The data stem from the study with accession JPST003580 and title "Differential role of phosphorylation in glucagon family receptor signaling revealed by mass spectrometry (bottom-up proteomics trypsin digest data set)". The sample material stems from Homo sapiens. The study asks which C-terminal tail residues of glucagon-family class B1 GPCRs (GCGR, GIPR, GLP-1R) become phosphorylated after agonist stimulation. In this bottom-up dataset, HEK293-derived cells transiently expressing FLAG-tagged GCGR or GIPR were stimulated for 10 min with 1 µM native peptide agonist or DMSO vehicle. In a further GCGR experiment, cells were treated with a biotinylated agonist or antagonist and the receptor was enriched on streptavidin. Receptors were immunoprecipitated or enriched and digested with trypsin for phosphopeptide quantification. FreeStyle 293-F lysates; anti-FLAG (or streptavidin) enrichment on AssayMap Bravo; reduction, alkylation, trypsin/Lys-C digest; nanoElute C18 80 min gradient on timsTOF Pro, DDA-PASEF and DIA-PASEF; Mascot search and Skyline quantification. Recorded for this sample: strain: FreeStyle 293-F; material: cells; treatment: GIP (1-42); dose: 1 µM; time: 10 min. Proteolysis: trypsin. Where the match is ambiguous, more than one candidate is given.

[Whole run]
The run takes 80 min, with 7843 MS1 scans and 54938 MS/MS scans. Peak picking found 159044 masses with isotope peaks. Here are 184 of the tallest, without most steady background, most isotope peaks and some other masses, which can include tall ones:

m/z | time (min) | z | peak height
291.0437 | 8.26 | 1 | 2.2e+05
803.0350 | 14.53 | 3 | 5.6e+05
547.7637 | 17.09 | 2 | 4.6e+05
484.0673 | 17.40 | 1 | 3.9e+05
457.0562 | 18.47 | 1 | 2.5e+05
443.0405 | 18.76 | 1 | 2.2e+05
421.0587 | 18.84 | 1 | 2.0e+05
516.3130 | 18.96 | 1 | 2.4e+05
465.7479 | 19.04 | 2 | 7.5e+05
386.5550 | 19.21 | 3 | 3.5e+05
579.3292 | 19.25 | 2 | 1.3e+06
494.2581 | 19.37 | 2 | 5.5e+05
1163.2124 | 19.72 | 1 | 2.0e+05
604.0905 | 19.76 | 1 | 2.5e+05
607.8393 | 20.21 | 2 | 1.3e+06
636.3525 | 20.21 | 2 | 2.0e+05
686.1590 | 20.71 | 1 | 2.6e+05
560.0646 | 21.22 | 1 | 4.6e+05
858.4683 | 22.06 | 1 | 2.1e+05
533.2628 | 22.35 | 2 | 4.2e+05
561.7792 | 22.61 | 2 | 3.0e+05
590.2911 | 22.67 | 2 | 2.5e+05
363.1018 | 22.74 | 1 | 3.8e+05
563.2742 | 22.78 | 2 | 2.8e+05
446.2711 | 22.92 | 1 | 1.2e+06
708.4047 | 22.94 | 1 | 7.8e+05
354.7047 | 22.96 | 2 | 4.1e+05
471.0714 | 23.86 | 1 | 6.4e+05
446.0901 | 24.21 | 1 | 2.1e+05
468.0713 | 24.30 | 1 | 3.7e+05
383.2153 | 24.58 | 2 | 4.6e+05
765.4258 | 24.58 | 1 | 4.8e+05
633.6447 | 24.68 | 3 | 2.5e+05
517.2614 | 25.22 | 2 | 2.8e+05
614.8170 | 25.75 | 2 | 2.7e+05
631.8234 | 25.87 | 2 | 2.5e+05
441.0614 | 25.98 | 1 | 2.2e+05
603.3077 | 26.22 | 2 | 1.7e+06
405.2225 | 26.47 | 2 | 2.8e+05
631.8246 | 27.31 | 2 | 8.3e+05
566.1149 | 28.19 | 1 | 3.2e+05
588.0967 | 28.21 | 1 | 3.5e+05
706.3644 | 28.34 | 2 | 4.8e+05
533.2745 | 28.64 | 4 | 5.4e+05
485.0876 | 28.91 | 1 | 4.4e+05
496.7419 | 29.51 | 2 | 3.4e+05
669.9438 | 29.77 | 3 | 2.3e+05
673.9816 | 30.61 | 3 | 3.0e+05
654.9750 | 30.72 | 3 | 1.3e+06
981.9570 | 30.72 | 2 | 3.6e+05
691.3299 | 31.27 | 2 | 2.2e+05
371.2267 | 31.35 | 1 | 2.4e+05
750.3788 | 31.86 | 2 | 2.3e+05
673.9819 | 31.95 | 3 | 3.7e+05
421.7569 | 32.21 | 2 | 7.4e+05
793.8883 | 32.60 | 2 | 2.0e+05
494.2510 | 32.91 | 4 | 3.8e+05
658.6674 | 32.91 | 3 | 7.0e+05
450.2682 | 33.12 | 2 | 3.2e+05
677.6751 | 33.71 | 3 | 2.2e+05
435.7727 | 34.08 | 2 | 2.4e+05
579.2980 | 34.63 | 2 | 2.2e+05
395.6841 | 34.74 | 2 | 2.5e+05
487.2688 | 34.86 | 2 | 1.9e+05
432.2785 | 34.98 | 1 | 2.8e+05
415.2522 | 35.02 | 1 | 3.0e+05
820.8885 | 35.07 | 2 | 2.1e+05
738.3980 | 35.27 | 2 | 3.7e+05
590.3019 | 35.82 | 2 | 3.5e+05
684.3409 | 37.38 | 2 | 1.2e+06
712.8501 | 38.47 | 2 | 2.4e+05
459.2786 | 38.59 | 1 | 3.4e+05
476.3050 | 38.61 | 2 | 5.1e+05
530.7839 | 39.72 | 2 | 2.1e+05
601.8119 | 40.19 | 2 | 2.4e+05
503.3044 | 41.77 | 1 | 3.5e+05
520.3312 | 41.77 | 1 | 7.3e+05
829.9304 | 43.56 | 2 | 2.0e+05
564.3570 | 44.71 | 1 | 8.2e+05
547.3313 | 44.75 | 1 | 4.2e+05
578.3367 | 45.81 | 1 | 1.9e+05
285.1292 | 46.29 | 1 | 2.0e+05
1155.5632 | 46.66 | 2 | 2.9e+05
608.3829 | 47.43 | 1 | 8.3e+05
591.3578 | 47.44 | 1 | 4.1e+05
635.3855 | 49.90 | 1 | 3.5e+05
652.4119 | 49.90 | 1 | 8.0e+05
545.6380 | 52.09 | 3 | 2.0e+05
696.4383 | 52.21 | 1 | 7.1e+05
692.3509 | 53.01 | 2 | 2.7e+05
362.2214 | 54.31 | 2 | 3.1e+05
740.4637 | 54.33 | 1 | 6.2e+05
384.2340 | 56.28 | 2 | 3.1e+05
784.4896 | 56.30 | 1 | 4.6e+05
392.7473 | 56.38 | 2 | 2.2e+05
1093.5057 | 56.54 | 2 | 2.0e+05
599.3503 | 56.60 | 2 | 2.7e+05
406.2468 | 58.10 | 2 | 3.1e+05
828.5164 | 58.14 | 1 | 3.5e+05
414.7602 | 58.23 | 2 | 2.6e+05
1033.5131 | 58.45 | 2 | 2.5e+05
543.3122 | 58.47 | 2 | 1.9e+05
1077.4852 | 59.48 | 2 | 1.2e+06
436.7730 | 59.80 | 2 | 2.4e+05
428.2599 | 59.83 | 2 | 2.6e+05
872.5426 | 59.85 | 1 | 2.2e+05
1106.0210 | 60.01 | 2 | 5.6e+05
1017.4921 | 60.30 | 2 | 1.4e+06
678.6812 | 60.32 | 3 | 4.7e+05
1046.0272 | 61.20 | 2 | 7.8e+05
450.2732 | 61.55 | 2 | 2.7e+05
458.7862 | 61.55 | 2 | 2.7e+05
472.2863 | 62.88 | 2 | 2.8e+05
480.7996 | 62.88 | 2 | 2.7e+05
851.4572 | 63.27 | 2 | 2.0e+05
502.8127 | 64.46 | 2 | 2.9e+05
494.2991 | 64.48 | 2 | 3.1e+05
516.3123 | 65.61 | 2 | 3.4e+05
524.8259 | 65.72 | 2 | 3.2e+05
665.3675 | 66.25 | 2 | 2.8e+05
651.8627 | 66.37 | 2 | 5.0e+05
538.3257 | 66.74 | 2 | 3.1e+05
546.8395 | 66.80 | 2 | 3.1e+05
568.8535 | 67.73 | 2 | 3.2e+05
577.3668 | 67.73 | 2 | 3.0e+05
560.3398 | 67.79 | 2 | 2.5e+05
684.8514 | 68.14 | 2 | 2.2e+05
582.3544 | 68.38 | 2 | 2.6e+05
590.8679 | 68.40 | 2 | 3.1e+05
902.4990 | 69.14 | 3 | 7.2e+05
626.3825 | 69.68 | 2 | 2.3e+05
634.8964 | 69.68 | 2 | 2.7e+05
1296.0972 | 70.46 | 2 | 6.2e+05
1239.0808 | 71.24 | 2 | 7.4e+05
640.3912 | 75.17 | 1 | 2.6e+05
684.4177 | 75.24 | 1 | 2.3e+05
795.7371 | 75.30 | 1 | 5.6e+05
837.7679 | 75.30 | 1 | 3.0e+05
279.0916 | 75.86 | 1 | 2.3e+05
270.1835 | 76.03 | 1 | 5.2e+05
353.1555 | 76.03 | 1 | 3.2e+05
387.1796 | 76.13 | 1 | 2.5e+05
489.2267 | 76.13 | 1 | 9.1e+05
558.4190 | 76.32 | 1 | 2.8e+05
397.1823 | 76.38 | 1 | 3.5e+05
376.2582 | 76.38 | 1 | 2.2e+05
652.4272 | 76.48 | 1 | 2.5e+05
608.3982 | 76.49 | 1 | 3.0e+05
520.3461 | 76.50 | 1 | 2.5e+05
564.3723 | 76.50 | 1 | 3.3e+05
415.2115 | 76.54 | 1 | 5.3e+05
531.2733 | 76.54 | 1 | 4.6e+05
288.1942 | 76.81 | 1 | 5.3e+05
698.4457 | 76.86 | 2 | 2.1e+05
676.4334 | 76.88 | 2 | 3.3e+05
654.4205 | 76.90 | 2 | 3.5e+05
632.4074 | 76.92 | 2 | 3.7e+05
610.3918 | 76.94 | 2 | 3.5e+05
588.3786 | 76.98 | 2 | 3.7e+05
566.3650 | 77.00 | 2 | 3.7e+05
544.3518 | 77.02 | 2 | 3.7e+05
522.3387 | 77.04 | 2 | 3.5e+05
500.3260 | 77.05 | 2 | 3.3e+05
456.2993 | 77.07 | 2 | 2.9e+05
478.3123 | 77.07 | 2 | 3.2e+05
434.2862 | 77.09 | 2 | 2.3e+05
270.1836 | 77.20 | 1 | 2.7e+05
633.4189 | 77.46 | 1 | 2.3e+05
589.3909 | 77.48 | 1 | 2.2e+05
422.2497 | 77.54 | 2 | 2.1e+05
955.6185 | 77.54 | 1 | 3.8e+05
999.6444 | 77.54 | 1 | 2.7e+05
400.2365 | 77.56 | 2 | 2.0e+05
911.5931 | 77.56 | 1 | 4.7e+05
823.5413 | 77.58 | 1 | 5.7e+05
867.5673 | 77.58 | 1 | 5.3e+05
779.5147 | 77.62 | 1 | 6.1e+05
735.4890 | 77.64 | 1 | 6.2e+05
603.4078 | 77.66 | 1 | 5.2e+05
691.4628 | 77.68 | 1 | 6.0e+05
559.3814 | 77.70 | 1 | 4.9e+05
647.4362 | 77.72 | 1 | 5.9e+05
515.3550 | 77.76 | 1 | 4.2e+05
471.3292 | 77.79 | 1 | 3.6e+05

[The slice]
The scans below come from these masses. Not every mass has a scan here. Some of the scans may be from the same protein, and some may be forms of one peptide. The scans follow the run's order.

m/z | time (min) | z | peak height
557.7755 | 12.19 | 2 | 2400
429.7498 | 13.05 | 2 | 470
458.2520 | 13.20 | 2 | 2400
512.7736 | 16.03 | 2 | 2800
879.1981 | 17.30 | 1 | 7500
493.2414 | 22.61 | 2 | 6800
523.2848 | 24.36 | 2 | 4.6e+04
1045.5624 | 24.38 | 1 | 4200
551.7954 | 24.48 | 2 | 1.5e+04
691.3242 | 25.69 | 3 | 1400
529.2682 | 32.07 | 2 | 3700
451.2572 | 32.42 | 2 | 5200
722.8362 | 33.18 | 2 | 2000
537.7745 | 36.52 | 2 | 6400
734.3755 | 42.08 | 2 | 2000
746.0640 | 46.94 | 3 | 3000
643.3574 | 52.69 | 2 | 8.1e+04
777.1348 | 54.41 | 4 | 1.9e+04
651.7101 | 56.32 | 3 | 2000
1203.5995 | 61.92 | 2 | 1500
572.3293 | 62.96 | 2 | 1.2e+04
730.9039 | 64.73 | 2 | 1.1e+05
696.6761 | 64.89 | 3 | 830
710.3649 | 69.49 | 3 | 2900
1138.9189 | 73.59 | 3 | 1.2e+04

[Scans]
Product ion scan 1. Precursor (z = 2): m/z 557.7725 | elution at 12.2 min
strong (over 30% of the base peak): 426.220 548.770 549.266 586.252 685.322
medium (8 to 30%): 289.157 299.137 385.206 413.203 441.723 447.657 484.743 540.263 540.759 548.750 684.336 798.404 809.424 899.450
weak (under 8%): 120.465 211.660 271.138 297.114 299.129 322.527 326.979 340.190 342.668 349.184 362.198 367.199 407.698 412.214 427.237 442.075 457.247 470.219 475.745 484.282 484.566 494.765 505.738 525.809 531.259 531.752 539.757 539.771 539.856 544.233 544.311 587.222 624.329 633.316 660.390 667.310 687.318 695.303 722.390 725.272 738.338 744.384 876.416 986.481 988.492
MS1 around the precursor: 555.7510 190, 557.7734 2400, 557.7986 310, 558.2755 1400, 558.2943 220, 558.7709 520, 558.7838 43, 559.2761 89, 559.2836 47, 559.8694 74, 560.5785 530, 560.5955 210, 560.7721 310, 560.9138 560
Peptide call: QSTIVC(cam)HNR
Confidence in the match: 0.99
From: DNA damage-binding protein 1 (DDB1, Q16531)
Assignments:
299.137,b3-H2O
412.214,b4-H2O
413.203,b4-NH3
426.220,y3
484.743,y8-H2O++
548.770,prec-H2O++
549.266,prec-NH3++
586.252,y4
685.322,y5
798.404,y6
899.450,y7
986.481,y8

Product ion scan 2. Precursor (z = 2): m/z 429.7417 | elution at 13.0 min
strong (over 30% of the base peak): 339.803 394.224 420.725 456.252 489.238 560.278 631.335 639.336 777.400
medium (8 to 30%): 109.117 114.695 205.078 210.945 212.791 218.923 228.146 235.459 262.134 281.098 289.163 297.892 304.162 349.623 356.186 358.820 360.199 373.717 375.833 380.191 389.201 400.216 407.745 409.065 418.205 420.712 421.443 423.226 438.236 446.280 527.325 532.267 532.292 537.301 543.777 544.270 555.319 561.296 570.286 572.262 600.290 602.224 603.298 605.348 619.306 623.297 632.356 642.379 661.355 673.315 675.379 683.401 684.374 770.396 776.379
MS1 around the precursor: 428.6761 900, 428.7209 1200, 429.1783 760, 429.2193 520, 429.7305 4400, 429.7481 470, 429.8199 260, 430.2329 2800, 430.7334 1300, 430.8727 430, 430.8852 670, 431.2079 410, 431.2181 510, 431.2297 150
Peptide call: ARVEVER
Confidence in the match: 0.99
From: Vimentin (VIM, P08670)
Assignments:
228.146,b2
304.162,y2
394.224,y6++
438.236,b4-H2O
456.252,b4
527.325,a5
532.267,y4
555.319,b5
631.335,y5
684.374,b6
770.396,y6-NH3

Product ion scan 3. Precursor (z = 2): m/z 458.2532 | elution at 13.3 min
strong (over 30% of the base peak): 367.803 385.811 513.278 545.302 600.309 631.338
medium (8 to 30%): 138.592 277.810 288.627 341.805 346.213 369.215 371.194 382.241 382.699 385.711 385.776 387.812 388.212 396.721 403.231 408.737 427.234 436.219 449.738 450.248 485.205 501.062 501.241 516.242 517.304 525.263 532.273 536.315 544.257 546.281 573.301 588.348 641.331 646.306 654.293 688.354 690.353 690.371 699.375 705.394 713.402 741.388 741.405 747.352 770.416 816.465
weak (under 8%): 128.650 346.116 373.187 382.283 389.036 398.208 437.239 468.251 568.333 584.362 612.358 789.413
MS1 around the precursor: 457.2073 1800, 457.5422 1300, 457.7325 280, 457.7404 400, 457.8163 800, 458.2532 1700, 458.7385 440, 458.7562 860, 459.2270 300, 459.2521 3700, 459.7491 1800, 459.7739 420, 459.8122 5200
Relative to scan 2, the neutral mass is about 57.02 Da heavier. The peaks in common include scan 2's y4 and y5. Moved by the same mass: scan 2's b4 to 513.278, b6 to 741.388.
Peptide call: (cam)-ARVEVER
Confidence in the match: 0.65
Other candidates: anything else, probability 0.35
From: Vimentin (VIM, P08670), if the peptide is right
Assignments:
371.194,b6++
385.711,y6-NH3++
403.231,y3
449.738,prec-NH3++
513.278,b4
532.273,y4
631.338,y5
741.388,b6
770.416,y6-NH3

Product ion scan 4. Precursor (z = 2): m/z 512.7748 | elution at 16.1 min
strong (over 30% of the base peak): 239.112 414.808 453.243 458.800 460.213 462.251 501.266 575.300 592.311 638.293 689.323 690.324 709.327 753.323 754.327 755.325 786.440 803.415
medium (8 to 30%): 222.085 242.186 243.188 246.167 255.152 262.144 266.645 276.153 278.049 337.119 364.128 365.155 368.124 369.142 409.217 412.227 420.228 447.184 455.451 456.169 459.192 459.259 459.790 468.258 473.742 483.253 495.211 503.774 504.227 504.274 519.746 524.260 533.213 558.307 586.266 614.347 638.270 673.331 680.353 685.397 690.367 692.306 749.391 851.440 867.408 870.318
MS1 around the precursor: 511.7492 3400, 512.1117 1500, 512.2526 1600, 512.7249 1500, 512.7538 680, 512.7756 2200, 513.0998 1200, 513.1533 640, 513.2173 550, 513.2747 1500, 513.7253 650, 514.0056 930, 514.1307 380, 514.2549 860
Peptide call: THTALPGAEK
Confidence in the match: 0.99
From: Zinc finger protein 703 (ZNF703, Q9H7S9)
Assignments:
239.112,b2
276.153,y2
453.243,y9-H2O++
462.251,y9++
483.253,y5-H2O
501.266,y5
503.774,prec-H2O++
614.347,y6
685.397,y7
749.391,b8
786.440,y8

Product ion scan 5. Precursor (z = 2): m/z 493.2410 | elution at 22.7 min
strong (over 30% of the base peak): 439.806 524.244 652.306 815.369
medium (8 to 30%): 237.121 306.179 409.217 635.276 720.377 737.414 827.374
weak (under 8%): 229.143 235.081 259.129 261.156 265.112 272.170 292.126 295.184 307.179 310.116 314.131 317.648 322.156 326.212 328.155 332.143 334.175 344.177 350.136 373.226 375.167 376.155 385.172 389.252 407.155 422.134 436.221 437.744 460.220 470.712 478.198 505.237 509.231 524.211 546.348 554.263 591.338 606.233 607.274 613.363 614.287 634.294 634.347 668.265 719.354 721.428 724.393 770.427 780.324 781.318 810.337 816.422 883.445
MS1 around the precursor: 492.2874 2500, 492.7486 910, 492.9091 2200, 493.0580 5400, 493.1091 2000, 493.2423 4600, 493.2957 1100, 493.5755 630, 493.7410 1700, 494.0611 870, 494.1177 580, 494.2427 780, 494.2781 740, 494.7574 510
Peptide call: (cam)-IYQDAYR
Confidence in the match: 0.80
Other candidates: anything else, probability 0.20
From: Transcription factor A, mitochondrial (TFAM, Q00059), if the peptide is right
Assignments:
292.126,int(YQ)
306.179,a2
317.648,y5-H2O++
334.175,b2
350.136,int(DAY)
407.155,int(YQD)
409.217,y3
524.244,y4
634.294,y5-H2O
635.276,y5-NH3
652.306,y5
815.369,y6

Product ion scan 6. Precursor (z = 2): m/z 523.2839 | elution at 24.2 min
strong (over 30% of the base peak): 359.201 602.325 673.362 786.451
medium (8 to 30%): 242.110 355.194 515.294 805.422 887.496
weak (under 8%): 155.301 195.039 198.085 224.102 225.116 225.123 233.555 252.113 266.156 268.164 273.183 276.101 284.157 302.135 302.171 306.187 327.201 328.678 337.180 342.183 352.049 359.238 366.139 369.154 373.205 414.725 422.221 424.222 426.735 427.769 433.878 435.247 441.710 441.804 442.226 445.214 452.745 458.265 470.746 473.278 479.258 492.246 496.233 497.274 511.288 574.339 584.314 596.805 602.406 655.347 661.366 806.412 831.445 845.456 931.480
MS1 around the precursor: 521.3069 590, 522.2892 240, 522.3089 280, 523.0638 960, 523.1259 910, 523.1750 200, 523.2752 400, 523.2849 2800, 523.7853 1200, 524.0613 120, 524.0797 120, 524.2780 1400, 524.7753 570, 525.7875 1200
Peptide call: ASTLASGVPSR
Confidence in the match: 0.99
Assignments:
242.110,b3-H2O
302.171,int(STL)
328.678,y7-NH3++
337.180,y7++
342.183,y3-NH3
355.194,b4-H2O
359.201,y3
373.205,b4
435.247,y9-H2O++
458.265,y4
479.258,y10-NH3++
497.274,y5-H2O
515.294,y5
584.314,y6-H2O
602.325,y6
655.347,y7-H2O
673.362,y7
786.451,y8
887.496,y9

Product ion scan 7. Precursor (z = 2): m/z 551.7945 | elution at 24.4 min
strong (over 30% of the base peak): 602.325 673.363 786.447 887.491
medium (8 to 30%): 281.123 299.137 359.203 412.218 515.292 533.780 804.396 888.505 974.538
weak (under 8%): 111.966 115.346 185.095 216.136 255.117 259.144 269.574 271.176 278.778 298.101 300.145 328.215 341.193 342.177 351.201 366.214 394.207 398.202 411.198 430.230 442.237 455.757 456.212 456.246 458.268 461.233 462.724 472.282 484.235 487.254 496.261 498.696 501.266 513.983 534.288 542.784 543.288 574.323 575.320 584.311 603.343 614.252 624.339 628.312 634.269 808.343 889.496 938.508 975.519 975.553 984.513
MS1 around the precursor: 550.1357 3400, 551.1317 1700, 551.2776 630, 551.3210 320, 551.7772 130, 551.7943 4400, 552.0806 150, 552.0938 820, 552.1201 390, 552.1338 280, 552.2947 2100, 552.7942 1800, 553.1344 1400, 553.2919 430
Compared with scan 6, the neutral mass is about 57.02 Da heavier. The peaks in common include that scan's y3, y4, y5, y6, y7, y8 and y9. Moved by the same mass: that scan's b4 to 430.230.
Peptide call: (cam)-ASTLASGVPSR
Confidence in the match: 0.70
Other candidates: anything else, probability 0.30
Assignments:
299.137,b3-H2O
341.193,y3-H2O
342.177,y3-NH3
359.203,y3
412.218,b4-H2O
430.230,b4
458.268,y4
501.266,b5
515.292,y5
542.784,prec-H2O++
543.288,prec-NH3++
584.311,y6-H2O
602.325,y6
673.363,y7
786.447,y8
887.491,y9

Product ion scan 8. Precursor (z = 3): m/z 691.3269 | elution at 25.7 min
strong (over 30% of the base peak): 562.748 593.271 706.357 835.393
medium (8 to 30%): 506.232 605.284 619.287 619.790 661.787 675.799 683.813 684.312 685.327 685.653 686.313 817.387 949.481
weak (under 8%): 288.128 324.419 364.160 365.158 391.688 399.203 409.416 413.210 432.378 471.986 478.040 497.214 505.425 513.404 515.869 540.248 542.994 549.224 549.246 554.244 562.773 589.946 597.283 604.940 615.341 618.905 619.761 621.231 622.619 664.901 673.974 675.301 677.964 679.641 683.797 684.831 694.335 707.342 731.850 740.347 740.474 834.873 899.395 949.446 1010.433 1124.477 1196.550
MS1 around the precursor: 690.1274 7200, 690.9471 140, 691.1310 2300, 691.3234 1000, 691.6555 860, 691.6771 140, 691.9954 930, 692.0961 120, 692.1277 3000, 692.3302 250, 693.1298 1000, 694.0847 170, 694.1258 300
Peptide call: TGVH(cam)HYSGNNIELGTAC(cam)GK
Confidence in the match: 0.15
Other candidates: TGVHH(cam)YSGNNIELGTAC(cam)GK, probability 0.15; anything else, probability 0.70
The doubt is over which residue is modified.
From: Large ribosomal subunit protein eL30 (RPL30, P62888), if the peptide is right
Assignments, assuming the first:
288.128,y6-H2O++
364.160,y3
497.214,b9-NH3++
554.244,b10-NH3++
562.748,b10++
593.271,y6
619.287,b11++
619.790,b11++ isotope
675.301,b12-NH3++
675.799,b12-NH3++ isotope
683.813,b12++
684.312,b12++ isotope
685.327,prec-H2O+++
685.653,prec-NH3+++
706.357,y7
731.850,b13-NH3++
740.347,b13++
817.387,y8-H2O
835.393,y8
899.395,y16-NH3++
1010.433,b9
1124.477,b10

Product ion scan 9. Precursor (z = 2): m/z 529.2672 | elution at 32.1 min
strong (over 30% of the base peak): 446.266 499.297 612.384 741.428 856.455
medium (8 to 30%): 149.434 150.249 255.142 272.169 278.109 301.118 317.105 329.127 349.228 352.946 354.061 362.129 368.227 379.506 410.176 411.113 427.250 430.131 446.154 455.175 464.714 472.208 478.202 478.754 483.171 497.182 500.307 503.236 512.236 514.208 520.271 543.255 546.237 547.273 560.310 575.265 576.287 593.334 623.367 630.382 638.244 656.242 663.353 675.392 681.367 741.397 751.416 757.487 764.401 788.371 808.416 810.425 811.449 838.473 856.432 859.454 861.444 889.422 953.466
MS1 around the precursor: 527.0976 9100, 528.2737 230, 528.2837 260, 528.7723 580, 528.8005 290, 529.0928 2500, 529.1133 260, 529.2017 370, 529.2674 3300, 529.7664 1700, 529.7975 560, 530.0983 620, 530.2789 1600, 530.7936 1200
Peptide call: NSDEINIPR
Confidence in the match: 0.99
From: Fanconi anemia group D2 protein (FANCD2, Q9BXW9)
Assignments:
255.142,y2-NH3
272.169,y2
317.105,b3
368.227,y3-NH3
446.154,b4
499.297,y4
520.271,prec-H2O++
612.384,y5
656.242,b6-NH3
741.428,y6
856.455,y7

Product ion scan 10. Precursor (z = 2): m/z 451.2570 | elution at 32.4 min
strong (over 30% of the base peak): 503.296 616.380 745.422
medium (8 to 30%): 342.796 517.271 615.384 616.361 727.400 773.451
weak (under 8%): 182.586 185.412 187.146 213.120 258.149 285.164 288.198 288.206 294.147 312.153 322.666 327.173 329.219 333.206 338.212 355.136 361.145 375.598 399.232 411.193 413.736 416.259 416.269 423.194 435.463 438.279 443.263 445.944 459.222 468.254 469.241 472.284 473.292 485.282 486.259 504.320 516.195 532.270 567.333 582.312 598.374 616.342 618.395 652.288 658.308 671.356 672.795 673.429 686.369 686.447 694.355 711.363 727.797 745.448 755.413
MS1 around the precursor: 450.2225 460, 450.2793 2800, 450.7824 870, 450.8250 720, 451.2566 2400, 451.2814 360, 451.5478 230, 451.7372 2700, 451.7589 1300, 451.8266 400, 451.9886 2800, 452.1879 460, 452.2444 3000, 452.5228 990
Peptide call: ERLSQLR
Confidence in the match: 0.45
Other candidates: GLDLTNLR, probability 0.30; GIIDSQIR, probability 0.10; anything else, probability 0.15
Another sequence also explains some of the peaks.
From: Breast cancer metastasis-suppressor 1 (BRMS1, Q9HCU9), if the peptide is right
Assignments, assuming the first:
258.149,a2
288.206,y2
399.232,b3
416.259,y3
468.254,b4-H2O
469.241,b4-NH3
485.282,y4-H2O
486.259,b4
503.296,y4
598.374,y5-H2O
616.380,y5
727.400,b6

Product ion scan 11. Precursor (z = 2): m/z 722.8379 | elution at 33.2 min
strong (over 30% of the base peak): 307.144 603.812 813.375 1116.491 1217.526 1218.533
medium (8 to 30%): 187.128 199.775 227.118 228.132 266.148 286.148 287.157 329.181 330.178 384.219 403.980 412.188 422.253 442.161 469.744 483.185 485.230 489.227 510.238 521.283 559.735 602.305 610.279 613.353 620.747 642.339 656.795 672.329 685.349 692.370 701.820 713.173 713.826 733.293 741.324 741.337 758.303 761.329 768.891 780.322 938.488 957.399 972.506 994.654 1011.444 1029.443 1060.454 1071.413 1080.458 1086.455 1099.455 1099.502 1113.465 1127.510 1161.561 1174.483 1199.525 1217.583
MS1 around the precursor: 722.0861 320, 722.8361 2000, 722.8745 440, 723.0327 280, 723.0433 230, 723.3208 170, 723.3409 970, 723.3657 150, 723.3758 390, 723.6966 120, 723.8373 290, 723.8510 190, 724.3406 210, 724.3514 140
Peptide call: (cam)-GITSSEEYTLC(cam)K
Confidence in the match: 0.70
Other candidates: anything else, probability 0.30
From: Probable helicase with zinc finger domain (HELZ, P42694), if the peptide is right
Assignments:
228.132,b2
307.144,y2
329.181,b3
485.230,b5-H2O
521.283,y4
656.795,y11-H2O++
713.826,prec-H2O++
761.329,b7
813.375,y6
1011.444,y8-H2O
1029.443,y8
1099.455,y9-NH3
1116.491,y9
1199.525,y10-H2O
1217.526,y10

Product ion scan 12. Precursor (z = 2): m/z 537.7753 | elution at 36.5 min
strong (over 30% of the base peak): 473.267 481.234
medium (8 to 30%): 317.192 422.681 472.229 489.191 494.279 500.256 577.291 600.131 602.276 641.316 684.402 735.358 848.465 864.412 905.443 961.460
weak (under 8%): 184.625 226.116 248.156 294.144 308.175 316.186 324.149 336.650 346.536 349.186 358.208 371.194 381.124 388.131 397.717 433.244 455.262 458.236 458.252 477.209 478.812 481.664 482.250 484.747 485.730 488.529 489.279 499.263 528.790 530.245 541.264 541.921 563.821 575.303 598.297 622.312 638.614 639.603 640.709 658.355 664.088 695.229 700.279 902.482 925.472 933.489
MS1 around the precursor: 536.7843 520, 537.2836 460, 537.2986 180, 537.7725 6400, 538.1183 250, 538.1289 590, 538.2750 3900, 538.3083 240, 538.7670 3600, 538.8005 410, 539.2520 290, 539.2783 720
Peptide call: IPEFDPGATK
Confidence in the match: 0.99
From: REST corepressor 3 (RCOR3, Q9P2K3)
Assignments:
226.116,int(PGA)
248.156,y2
358.208,y4-H2O
455.262,y5-H2O
472.229,y9-H2O++
473.267,y5
481.234,y9++
489.191,int(PEFD)
602.276,b5
735.358,y7
864.412,y8
961.460,y9

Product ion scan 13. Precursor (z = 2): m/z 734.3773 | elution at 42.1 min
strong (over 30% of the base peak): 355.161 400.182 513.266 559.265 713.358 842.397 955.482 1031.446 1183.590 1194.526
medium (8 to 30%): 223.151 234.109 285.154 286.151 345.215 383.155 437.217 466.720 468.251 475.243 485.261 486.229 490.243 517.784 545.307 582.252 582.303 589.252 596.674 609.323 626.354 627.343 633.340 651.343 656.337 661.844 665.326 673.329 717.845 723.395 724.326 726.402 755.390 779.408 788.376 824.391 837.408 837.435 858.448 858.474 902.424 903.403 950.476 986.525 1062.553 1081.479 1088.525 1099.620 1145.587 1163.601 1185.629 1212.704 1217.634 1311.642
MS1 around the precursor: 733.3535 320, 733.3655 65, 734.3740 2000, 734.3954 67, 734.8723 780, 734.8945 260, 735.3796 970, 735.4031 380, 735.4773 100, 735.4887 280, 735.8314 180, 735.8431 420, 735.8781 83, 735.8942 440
Peptide call: (cam)-VQDLIEGHLTASQ
Confidence in the match: 0.85
Other candidates: anything else, probability 0.15
From: Gem-associated protein 6 (GEMIN6, Q8WXD5)
Assignments:
234.109,y2
285.154,b2
383.155,b3-NH3
400.182,b3
466.720,b8-NH3++
475.243,b8++
513.266,b4
582.303,b10++
609.323,b5-NH3
626.354,b5
656.337,y6
713.358,y7
755.390,b6
824.391,y8-H2O
842.397,y8
955.482,y9
1062.553,b9
1145.587,b10-H2O
1163.601,b10
1183.590,y11
1311.642,y12

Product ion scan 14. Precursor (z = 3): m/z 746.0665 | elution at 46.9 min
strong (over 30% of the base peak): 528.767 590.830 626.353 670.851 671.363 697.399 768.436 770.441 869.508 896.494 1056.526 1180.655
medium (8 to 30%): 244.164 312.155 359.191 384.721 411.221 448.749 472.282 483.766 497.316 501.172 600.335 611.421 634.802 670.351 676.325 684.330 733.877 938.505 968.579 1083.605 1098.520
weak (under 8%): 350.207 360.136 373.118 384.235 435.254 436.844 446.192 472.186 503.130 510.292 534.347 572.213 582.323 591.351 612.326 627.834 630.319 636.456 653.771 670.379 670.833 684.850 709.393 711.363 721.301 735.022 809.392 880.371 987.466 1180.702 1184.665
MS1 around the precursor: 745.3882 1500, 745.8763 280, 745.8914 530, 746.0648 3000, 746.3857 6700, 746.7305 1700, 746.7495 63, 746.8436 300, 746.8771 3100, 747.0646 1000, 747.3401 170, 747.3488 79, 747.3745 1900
Peptide call: RVQIEAAQC(cam)PDVVVAQIDPK
Confidence in the match: 0.99
From: Gem-associated protein 2 (GEMIN2, O14893)
Assignments:
244.164,y2
312.155,int(PDV)
359.191,y3
360.136,int(AQC(cam))
373.118,int(C(cam)PD)
384.235,b3
384.721,b7++
411.221,int(PDVV)
435.254,y8++
448.749,b8++
472.186,int(C(cam)PDV)
472.282,y4
497.316,b4
501.172,int(QC(cam)PD)
510.292,int(PDVVV)
528.767,b9++
582.323,y5-H2O
590.830,y11++
600.335,y5
626.353,b5
634.802,b11++
670.851,y12++
671.363,y6
684.330,b12++
697.399,b6
733.877,b13++
768.436,b7
770.441,y7
869.508,y8
896.494,b8
968.579,y9
1056.526,b9
1083.605,y10
1180.655,y11

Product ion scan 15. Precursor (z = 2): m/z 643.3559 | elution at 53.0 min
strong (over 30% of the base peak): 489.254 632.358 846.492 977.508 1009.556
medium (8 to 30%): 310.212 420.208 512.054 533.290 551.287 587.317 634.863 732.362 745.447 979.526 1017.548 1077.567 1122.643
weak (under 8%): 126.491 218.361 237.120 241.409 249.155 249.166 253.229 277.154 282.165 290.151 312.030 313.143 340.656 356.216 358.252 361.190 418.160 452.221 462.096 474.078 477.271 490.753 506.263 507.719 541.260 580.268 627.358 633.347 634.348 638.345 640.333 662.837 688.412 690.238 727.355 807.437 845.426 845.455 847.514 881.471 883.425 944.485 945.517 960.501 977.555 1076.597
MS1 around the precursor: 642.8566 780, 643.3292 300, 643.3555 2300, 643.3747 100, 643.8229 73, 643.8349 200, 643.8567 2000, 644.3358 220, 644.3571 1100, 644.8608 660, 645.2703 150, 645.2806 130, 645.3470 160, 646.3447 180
Peptide call: YLYTLVITD(cam)K
Confidence in the match: 0.70
Other candidates: anything else, probability 0.30
From: Large ribosomal subunit protein eL38 (RPL38, P63173), if the peptide is right
Assignments:
277.154,b2
420.208,y3
477.271,int(YTLV)
533.290,y4
541.260,b4
632.358,y5
634.348,prec-H2O++
745.447,y6
846.492,y7
1009.556,y8
1122.643,y9

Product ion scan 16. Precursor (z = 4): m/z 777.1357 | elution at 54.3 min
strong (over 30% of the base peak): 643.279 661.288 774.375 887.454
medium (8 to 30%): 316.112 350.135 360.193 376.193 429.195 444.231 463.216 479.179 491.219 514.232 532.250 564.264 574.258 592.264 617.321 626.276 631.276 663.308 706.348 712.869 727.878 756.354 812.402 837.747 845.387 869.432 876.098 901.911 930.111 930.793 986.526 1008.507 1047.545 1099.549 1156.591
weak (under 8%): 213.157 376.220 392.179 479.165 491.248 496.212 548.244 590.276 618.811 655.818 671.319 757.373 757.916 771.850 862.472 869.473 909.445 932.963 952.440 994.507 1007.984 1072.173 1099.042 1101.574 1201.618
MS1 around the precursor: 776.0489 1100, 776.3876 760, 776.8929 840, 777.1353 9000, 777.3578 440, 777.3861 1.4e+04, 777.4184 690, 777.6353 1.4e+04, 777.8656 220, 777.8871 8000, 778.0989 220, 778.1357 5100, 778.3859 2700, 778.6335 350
Peptide call: VLYDAEISQIHQSVTDTNVILSM(cam)DNSR
Confidence in the match: 0.25
Other candidates: VLYDAEISQIH(cam)QSVTDTNVILSMDNSR, probability 0.05; anything else, probability 0.70
The doubt is over which residue is modified.
From: Keratin, type II cytoskeletal 2 epidermal (KRT2, P35908) (or a close relative), a common contaminant, if the peptide is right
Assignments, assuming the first:
213.157,b2
376.193,y3
376.220,b3
491.219,y4
491.248,b4
1007.984,b18++
1099.042,y19-H2O++
1099.549,y19-H2O++ isotope

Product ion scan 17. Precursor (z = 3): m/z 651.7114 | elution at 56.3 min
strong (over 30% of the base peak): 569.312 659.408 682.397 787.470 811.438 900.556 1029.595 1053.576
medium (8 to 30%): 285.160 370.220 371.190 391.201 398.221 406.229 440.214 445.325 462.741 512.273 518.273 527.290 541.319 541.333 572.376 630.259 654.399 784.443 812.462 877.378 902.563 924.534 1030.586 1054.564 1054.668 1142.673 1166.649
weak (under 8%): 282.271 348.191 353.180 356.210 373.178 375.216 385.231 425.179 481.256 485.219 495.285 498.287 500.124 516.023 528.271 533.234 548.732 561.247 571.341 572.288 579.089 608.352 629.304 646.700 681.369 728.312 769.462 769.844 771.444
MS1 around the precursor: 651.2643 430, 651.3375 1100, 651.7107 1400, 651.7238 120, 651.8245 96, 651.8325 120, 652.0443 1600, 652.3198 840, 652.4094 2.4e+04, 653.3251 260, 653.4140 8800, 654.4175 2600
Peptide call: RNVQALEIELQSQLALK
Confidence in the match: 0.99
From: Keratin, type I cytoskeletal 10 (KRT10, P13645) (or a close relative), a common contaminant
Assignments:
285.160,b5++
353.180,int(ELQ-H2O)
370.220,b3
371.190,int(ELQ)
385.231,y7-H2O++
406.229,b7++
481.256,b4-NH3
498.287,b4
518.273,b9-H2O++
527.290,b9++
541.319,a5
569.312,b5
572.376,y5
659.408,y6
682.397,b6
769.462,y7-H2O
787.470,y7
811.438,b7
900.556,y8
924.534,b8
1029.595,y9
1053.576,b9
1142.673,y10
1166.649,b10

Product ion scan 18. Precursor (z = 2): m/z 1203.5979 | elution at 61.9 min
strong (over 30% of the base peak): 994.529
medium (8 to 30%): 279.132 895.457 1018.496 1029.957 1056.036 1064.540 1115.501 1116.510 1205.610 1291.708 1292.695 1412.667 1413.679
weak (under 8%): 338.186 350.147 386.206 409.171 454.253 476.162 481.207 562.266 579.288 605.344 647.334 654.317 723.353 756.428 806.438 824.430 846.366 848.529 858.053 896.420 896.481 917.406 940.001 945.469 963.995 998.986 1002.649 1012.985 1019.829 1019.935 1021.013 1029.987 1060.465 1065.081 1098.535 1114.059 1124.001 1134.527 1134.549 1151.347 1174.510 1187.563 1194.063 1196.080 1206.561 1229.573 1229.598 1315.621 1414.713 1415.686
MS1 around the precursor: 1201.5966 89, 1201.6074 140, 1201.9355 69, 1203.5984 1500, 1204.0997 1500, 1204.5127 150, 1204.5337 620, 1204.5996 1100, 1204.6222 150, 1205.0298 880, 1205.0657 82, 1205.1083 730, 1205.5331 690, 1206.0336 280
Peptide call: SHLSTAGGLAVPSLPTAGPYYSPY
Confidence in the match: 0.90
From: Zinc finger protein 703 (ZNF703, Q9H7S9)
Assignments:
279.132,y2
338.186,b3
481.207,int(GPYY)
579.288,b6-H2O
654.317,b7
824.430,b9
846.366,y7
895.457,b10
917.406,y8
994.529,b11
1021.013,b21++
1064.540,b22++
1115.501,y10
1116.510,y10 isotope
1291.708,b14
1315.621,y12
1412.667,y13

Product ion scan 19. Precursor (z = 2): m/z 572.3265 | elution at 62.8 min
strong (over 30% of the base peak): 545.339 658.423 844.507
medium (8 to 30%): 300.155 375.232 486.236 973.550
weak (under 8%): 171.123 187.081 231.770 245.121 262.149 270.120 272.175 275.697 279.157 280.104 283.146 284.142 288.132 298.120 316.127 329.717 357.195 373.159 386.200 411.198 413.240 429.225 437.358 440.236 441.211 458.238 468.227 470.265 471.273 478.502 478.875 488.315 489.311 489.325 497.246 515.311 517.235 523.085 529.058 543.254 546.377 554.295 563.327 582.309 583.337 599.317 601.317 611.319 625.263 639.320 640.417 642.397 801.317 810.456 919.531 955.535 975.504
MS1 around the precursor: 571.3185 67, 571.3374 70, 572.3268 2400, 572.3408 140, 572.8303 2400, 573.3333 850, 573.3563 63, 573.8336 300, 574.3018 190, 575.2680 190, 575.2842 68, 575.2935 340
Peptide call: (cam)-IELGWEVIK
Confidence in the match: 0.85
Other candidates: anything else, probability 0.15
From: Serine-protein kinase ATM (ATM, Q13315)
Assignments:
300.155,b2
357.195,int(LGW)
413.240,b3
470.265,b4
471.273,y4-NH3
488.315,y4
563.327,prec-H2O++
844.507,y7
955.535,y8-H2O
973.550,y8

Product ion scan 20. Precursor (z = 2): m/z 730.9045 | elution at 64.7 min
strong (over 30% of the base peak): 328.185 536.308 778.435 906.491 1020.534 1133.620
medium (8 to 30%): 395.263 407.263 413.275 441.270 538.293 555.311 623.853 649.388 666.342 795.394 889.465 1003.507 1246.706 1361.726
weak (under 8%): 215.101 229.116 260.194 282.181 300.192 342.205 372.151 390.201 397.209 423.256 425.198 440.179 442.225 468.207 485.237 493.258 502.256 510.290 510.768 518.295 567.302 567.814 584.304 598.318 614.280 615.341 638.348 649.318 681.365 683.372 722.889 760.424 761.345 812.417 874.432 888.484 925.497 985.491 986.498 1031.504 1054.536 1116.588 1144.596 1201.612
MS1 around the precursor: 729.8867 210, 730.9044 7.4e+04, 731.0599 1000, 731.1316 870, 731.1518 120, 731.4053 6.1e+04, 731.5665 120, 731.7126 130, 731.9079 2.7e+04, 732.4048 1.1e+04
Peptide call: VDLLNQEIEFLK
Confidence in the match: 0.99
From: Keratin, type II cytoskeletal 2 epidermal (KRT2, P35908) (or a close relative), a common contaminant
Assignments:
215.101,b2
229.116,int(DL)
260.194,y2
300.192,a3
328.185,b3
372.151,int(NQE)
390.201,int(IEF)
407.263,y3
413.275,a4
423.256,b4-H2O
441.270,b4
485.237,int(LNQE)
502.256,y8-NH3++
510.768,y8++
518.295,y4-H2O
536.308,y4
538.293,b5-NH3
555.311,b5
615.341,y10-NH3++
623.853,y10++
649.388,y5
666.342,b6-NH3
681.365,y11++
683.372,b6
760.424,y6-H2O
778.435,y6
795.394,b7-NH3
812.417,b7
888.484,y7-H2O
889.465,y7-NH3
906.491,y7
925.497,b8
1003.507,y8-NH3
1020.534,y8
1054.536,b9
1116.588,y9-NH3
1133.620,y9
1201.612,b10
1246.706,y10
1361.726,y11

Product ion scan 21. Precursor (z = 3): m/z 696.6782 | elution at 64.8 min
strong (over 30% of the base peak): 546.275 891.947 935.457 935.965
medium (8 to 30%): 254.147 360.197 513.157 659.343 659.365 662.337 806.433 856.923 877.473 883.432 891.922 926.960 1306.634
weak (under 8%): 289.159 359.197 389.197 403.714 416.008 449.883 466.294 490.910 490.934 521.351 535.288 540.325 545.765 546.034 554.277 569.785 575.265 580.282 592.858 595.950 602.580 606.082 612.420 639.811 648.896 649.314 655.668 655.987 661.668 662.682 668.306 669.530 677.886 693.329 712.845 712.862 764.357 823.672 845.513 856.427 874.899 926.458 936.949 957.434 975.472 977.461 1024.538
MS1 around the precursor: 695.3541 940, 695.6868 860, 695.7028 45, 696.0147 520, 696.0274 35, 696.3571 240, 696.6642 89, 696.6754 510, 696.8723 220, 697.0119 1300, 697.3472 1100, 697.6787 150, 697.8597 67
Peptide call: LSASSLTM(cam)ESFAFLWAGGR
Confidence in the match: 0.35
Other candidates: (cam)-LSASSLTMESFAFLWAGGR, probability 0.25; LSASSLTME(cam)SFAFLWAGGR, probability 0.10; anything else, probability 0.30
The doubt is over which residue is modified.
From: Heterogeneous nuclear ribonucleoprotein U (HNRNPU, Q00839), if the peptide is right
Assignments, assuming the first:
254.147,b3-H2O
289.159,y3
359.197,b4
360.197,y4
403.714,y7++
546.275,y5
659.365,y6
806.433,y7
856.427,y15-H2O++
856.923,y15-NH3++
877.473,y8
935.457,y17-H2O++
935.965,y17-H2O++ isotope
977.461,b9
1024.538,y9

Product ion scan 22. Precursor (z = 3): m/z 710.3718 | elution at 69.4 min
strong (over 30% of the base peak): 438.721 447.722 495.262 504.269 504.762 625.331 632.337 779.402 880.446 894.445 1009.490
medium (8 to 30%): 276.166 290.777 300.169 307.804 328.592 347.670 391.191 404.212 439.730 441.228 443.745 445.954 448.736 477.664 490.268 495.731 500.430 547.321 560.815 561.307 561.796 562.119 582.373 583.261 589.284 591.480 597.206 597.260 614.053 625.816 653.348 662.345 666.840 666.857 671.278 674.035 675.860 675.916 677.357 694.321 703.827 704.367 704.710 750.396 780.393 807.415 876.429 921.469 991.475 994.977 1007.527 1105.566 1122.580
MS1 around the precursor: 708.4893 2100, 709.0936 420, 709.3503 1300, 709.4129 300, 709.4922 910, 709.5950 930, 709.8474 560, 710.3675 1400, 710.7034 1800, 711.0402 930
Peptide call: H(cam)REDVLSLLETFQLDTR
Confidence in the match: 0.40
Other candidates: HRE(cam)DVLSLLETFQLDTR, probability 0.10; (cam)-HREDVLSLLETFQLDTR, probability 0.10; HRED(cam)VLSLLETFQLDTR, probability 0.10; anything else, probability 0.30
The doubt is over which residue is modified.
From: Fanconi anemia group D2 protein (FANCD2, Q9BXW9), if the peptide is right
Assignments, assuming the first:
276.166,y2
347.670,b5++
391.191,y3
404.212,b6++
438.721,b7-H2O++
447.722,b7++
490.268,int(TFQL)
495.262,b8-H2O++
504.269,y4
560.815,b9++
561.796,y9++
625.331,b10++
632.337,y5
653.348,y11-NH3++
666.857,b11-H2O++
675.860,b11++
694.321,b5
704.367,prec-H2O+++
779.402,y6
807.415,b6
876.429,b7-H2O
880.446,y7
894.445,b7
991.475,y8-H2O
1007.527,b8
1009.490,y8
1105.566,y9-NH3
1122.580,y9

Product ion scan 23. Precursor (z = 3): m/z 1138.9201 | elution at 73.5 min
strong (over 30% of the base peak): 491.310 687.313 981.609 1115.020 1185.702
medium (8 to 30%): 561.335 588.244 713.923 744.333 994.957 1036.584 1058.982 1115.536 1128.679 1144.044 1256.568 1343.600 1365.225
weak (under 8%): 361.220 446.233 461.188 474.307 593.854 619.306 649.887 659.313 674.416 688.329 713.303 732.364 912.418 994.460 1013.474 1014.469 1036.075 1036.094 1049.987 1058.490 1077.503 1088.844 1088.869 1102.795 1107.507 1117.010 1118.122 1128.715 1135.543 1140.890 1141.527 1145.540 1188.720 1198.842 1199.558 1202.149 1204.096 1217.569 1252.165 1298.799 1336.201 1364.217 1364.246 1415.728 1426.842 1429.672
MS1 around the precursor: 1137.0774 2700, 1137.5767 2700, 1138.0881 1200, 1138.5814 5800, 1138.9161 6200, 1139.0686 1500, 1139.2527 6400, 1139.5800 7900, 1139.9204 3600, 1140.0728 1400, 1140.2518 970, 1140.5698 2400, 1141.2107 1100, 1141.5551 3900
Peptide call: LC(cam)ADGAVGPATNESPGIDYVQIGFPPLLSIVSR selected as M+1
Confidence in the match: 0.80
Other candidates: anything else, probability 0.20
From: Gem-associated protein 2 (GEMIN2, O14893), if the peptide is right
Assignments:
361.220,y3
474.307,y4
491.310,y9++
561.335,y5
588.244,b6
649.887,y12++
659.313,a7
674.416,y6
687.313,b7
713.923,y13++
744.333,b8
912.418,b10
981.609,y9
1013.474,b11
1014.469,b11 isotope
1036.075,y19++
1036.584,y19++ isotope
1128.679,y10
1185.702,y11
1256.568,b13
1298.799,y12
1343.600,b14
1364.217,y26++
1426.842,y13

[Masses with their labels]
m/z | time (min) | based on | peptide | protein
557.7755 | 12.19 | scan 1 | QSTIVC(cam)HNR | DDB1
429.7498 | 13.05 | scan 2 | ARVEVER | VIM
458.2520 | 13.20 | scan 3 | (cam)-ARVEVER (uncertain) | VIM, if the peptide is right
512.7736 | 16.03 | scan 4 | THTALPGAEK | ZNF703
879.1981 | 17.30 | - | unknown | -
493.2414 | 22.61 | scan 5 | (cam)-IYQDAYR (uncertain) | TFAM, if the peptide is right
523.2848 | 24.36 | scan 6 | ASTLASGVPSR | -
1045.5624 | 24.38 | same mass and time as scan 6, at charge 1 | ASTLASGVPSR | -
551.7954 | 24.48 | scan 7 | (cam)-ASTLASGVPSR (uncertain) | -
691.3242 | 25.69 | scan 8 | TGVH(cam)HYSGNNIELGTAC(cam)GK (only a guess) | RPL30, if the peptide is right
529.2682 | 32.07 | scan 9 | NSDEINIPR | FANCD2
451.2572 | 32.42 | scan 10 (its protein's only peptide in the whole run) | ERLSQLR (only a guess) | BRMS1, if the peptide is right (rests on one peptide)
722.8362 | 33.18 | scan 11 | (cam)-GITSSEEYTLC(cam)K (uncertain) | HELZ, if the peptide is right
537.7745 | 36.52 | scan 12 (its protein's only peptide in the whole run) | IPEFDPGATK | RCOR3 (rests on one peptide)
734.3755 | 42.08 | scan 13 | (cam)-VQDLIEGHLTASQ | GEMIN6
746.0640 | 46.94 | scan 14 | RVQIEAAQC(cam)PDVVVAQIDPK | GEMIN2
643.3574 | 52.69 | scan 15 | YLYTLVITD(cam)K (uncertain) | RPL38, if the peptide is right
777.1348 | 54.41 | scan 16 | VLYDAEISQIHQSVTDTNVILSM(cam)DNSR (only a guess) | KRT2 (or a close relative), a contaminant, if the peptide is right
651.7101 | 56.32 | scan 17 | RNVQALEIELQSQLALK | KRT10 (or a close relative), a contaminant
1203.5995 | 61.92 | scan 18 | SHLSTAGGLAVPSLPTAGPYYSPY | ZNF703
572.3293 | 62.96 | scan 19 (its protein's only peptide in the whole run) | (cam)-IELGWEVIK | ATM (rests on one peptide)
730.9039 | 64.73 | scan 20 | VDLLNQEIEFLK | KRT2 (or a close relative), a contaminant
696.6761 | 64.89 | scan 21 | LSASSLTM(cam)ESFAFLWAGGR (only a guess) | HNRNPU, if the peptide is right
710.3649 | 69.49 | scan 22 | H(cam)REDVLSLLETFQLDTR (only a guess) | FANCD2, if the peptide is right
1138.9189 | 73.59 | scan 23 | LC(cam)ADGAVGPATNESPGIDYVQIGFPPLLSIVSR selected as M+1 (uncertain) | GEMIN2, if the peptide is right

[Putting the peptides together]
- Scans 4 and 18: 2 peptides of Zinc finger protein 703 (ZNF703, Q9H7S9). These scans cover residues 483-492 and 551-574 of its 590 residues.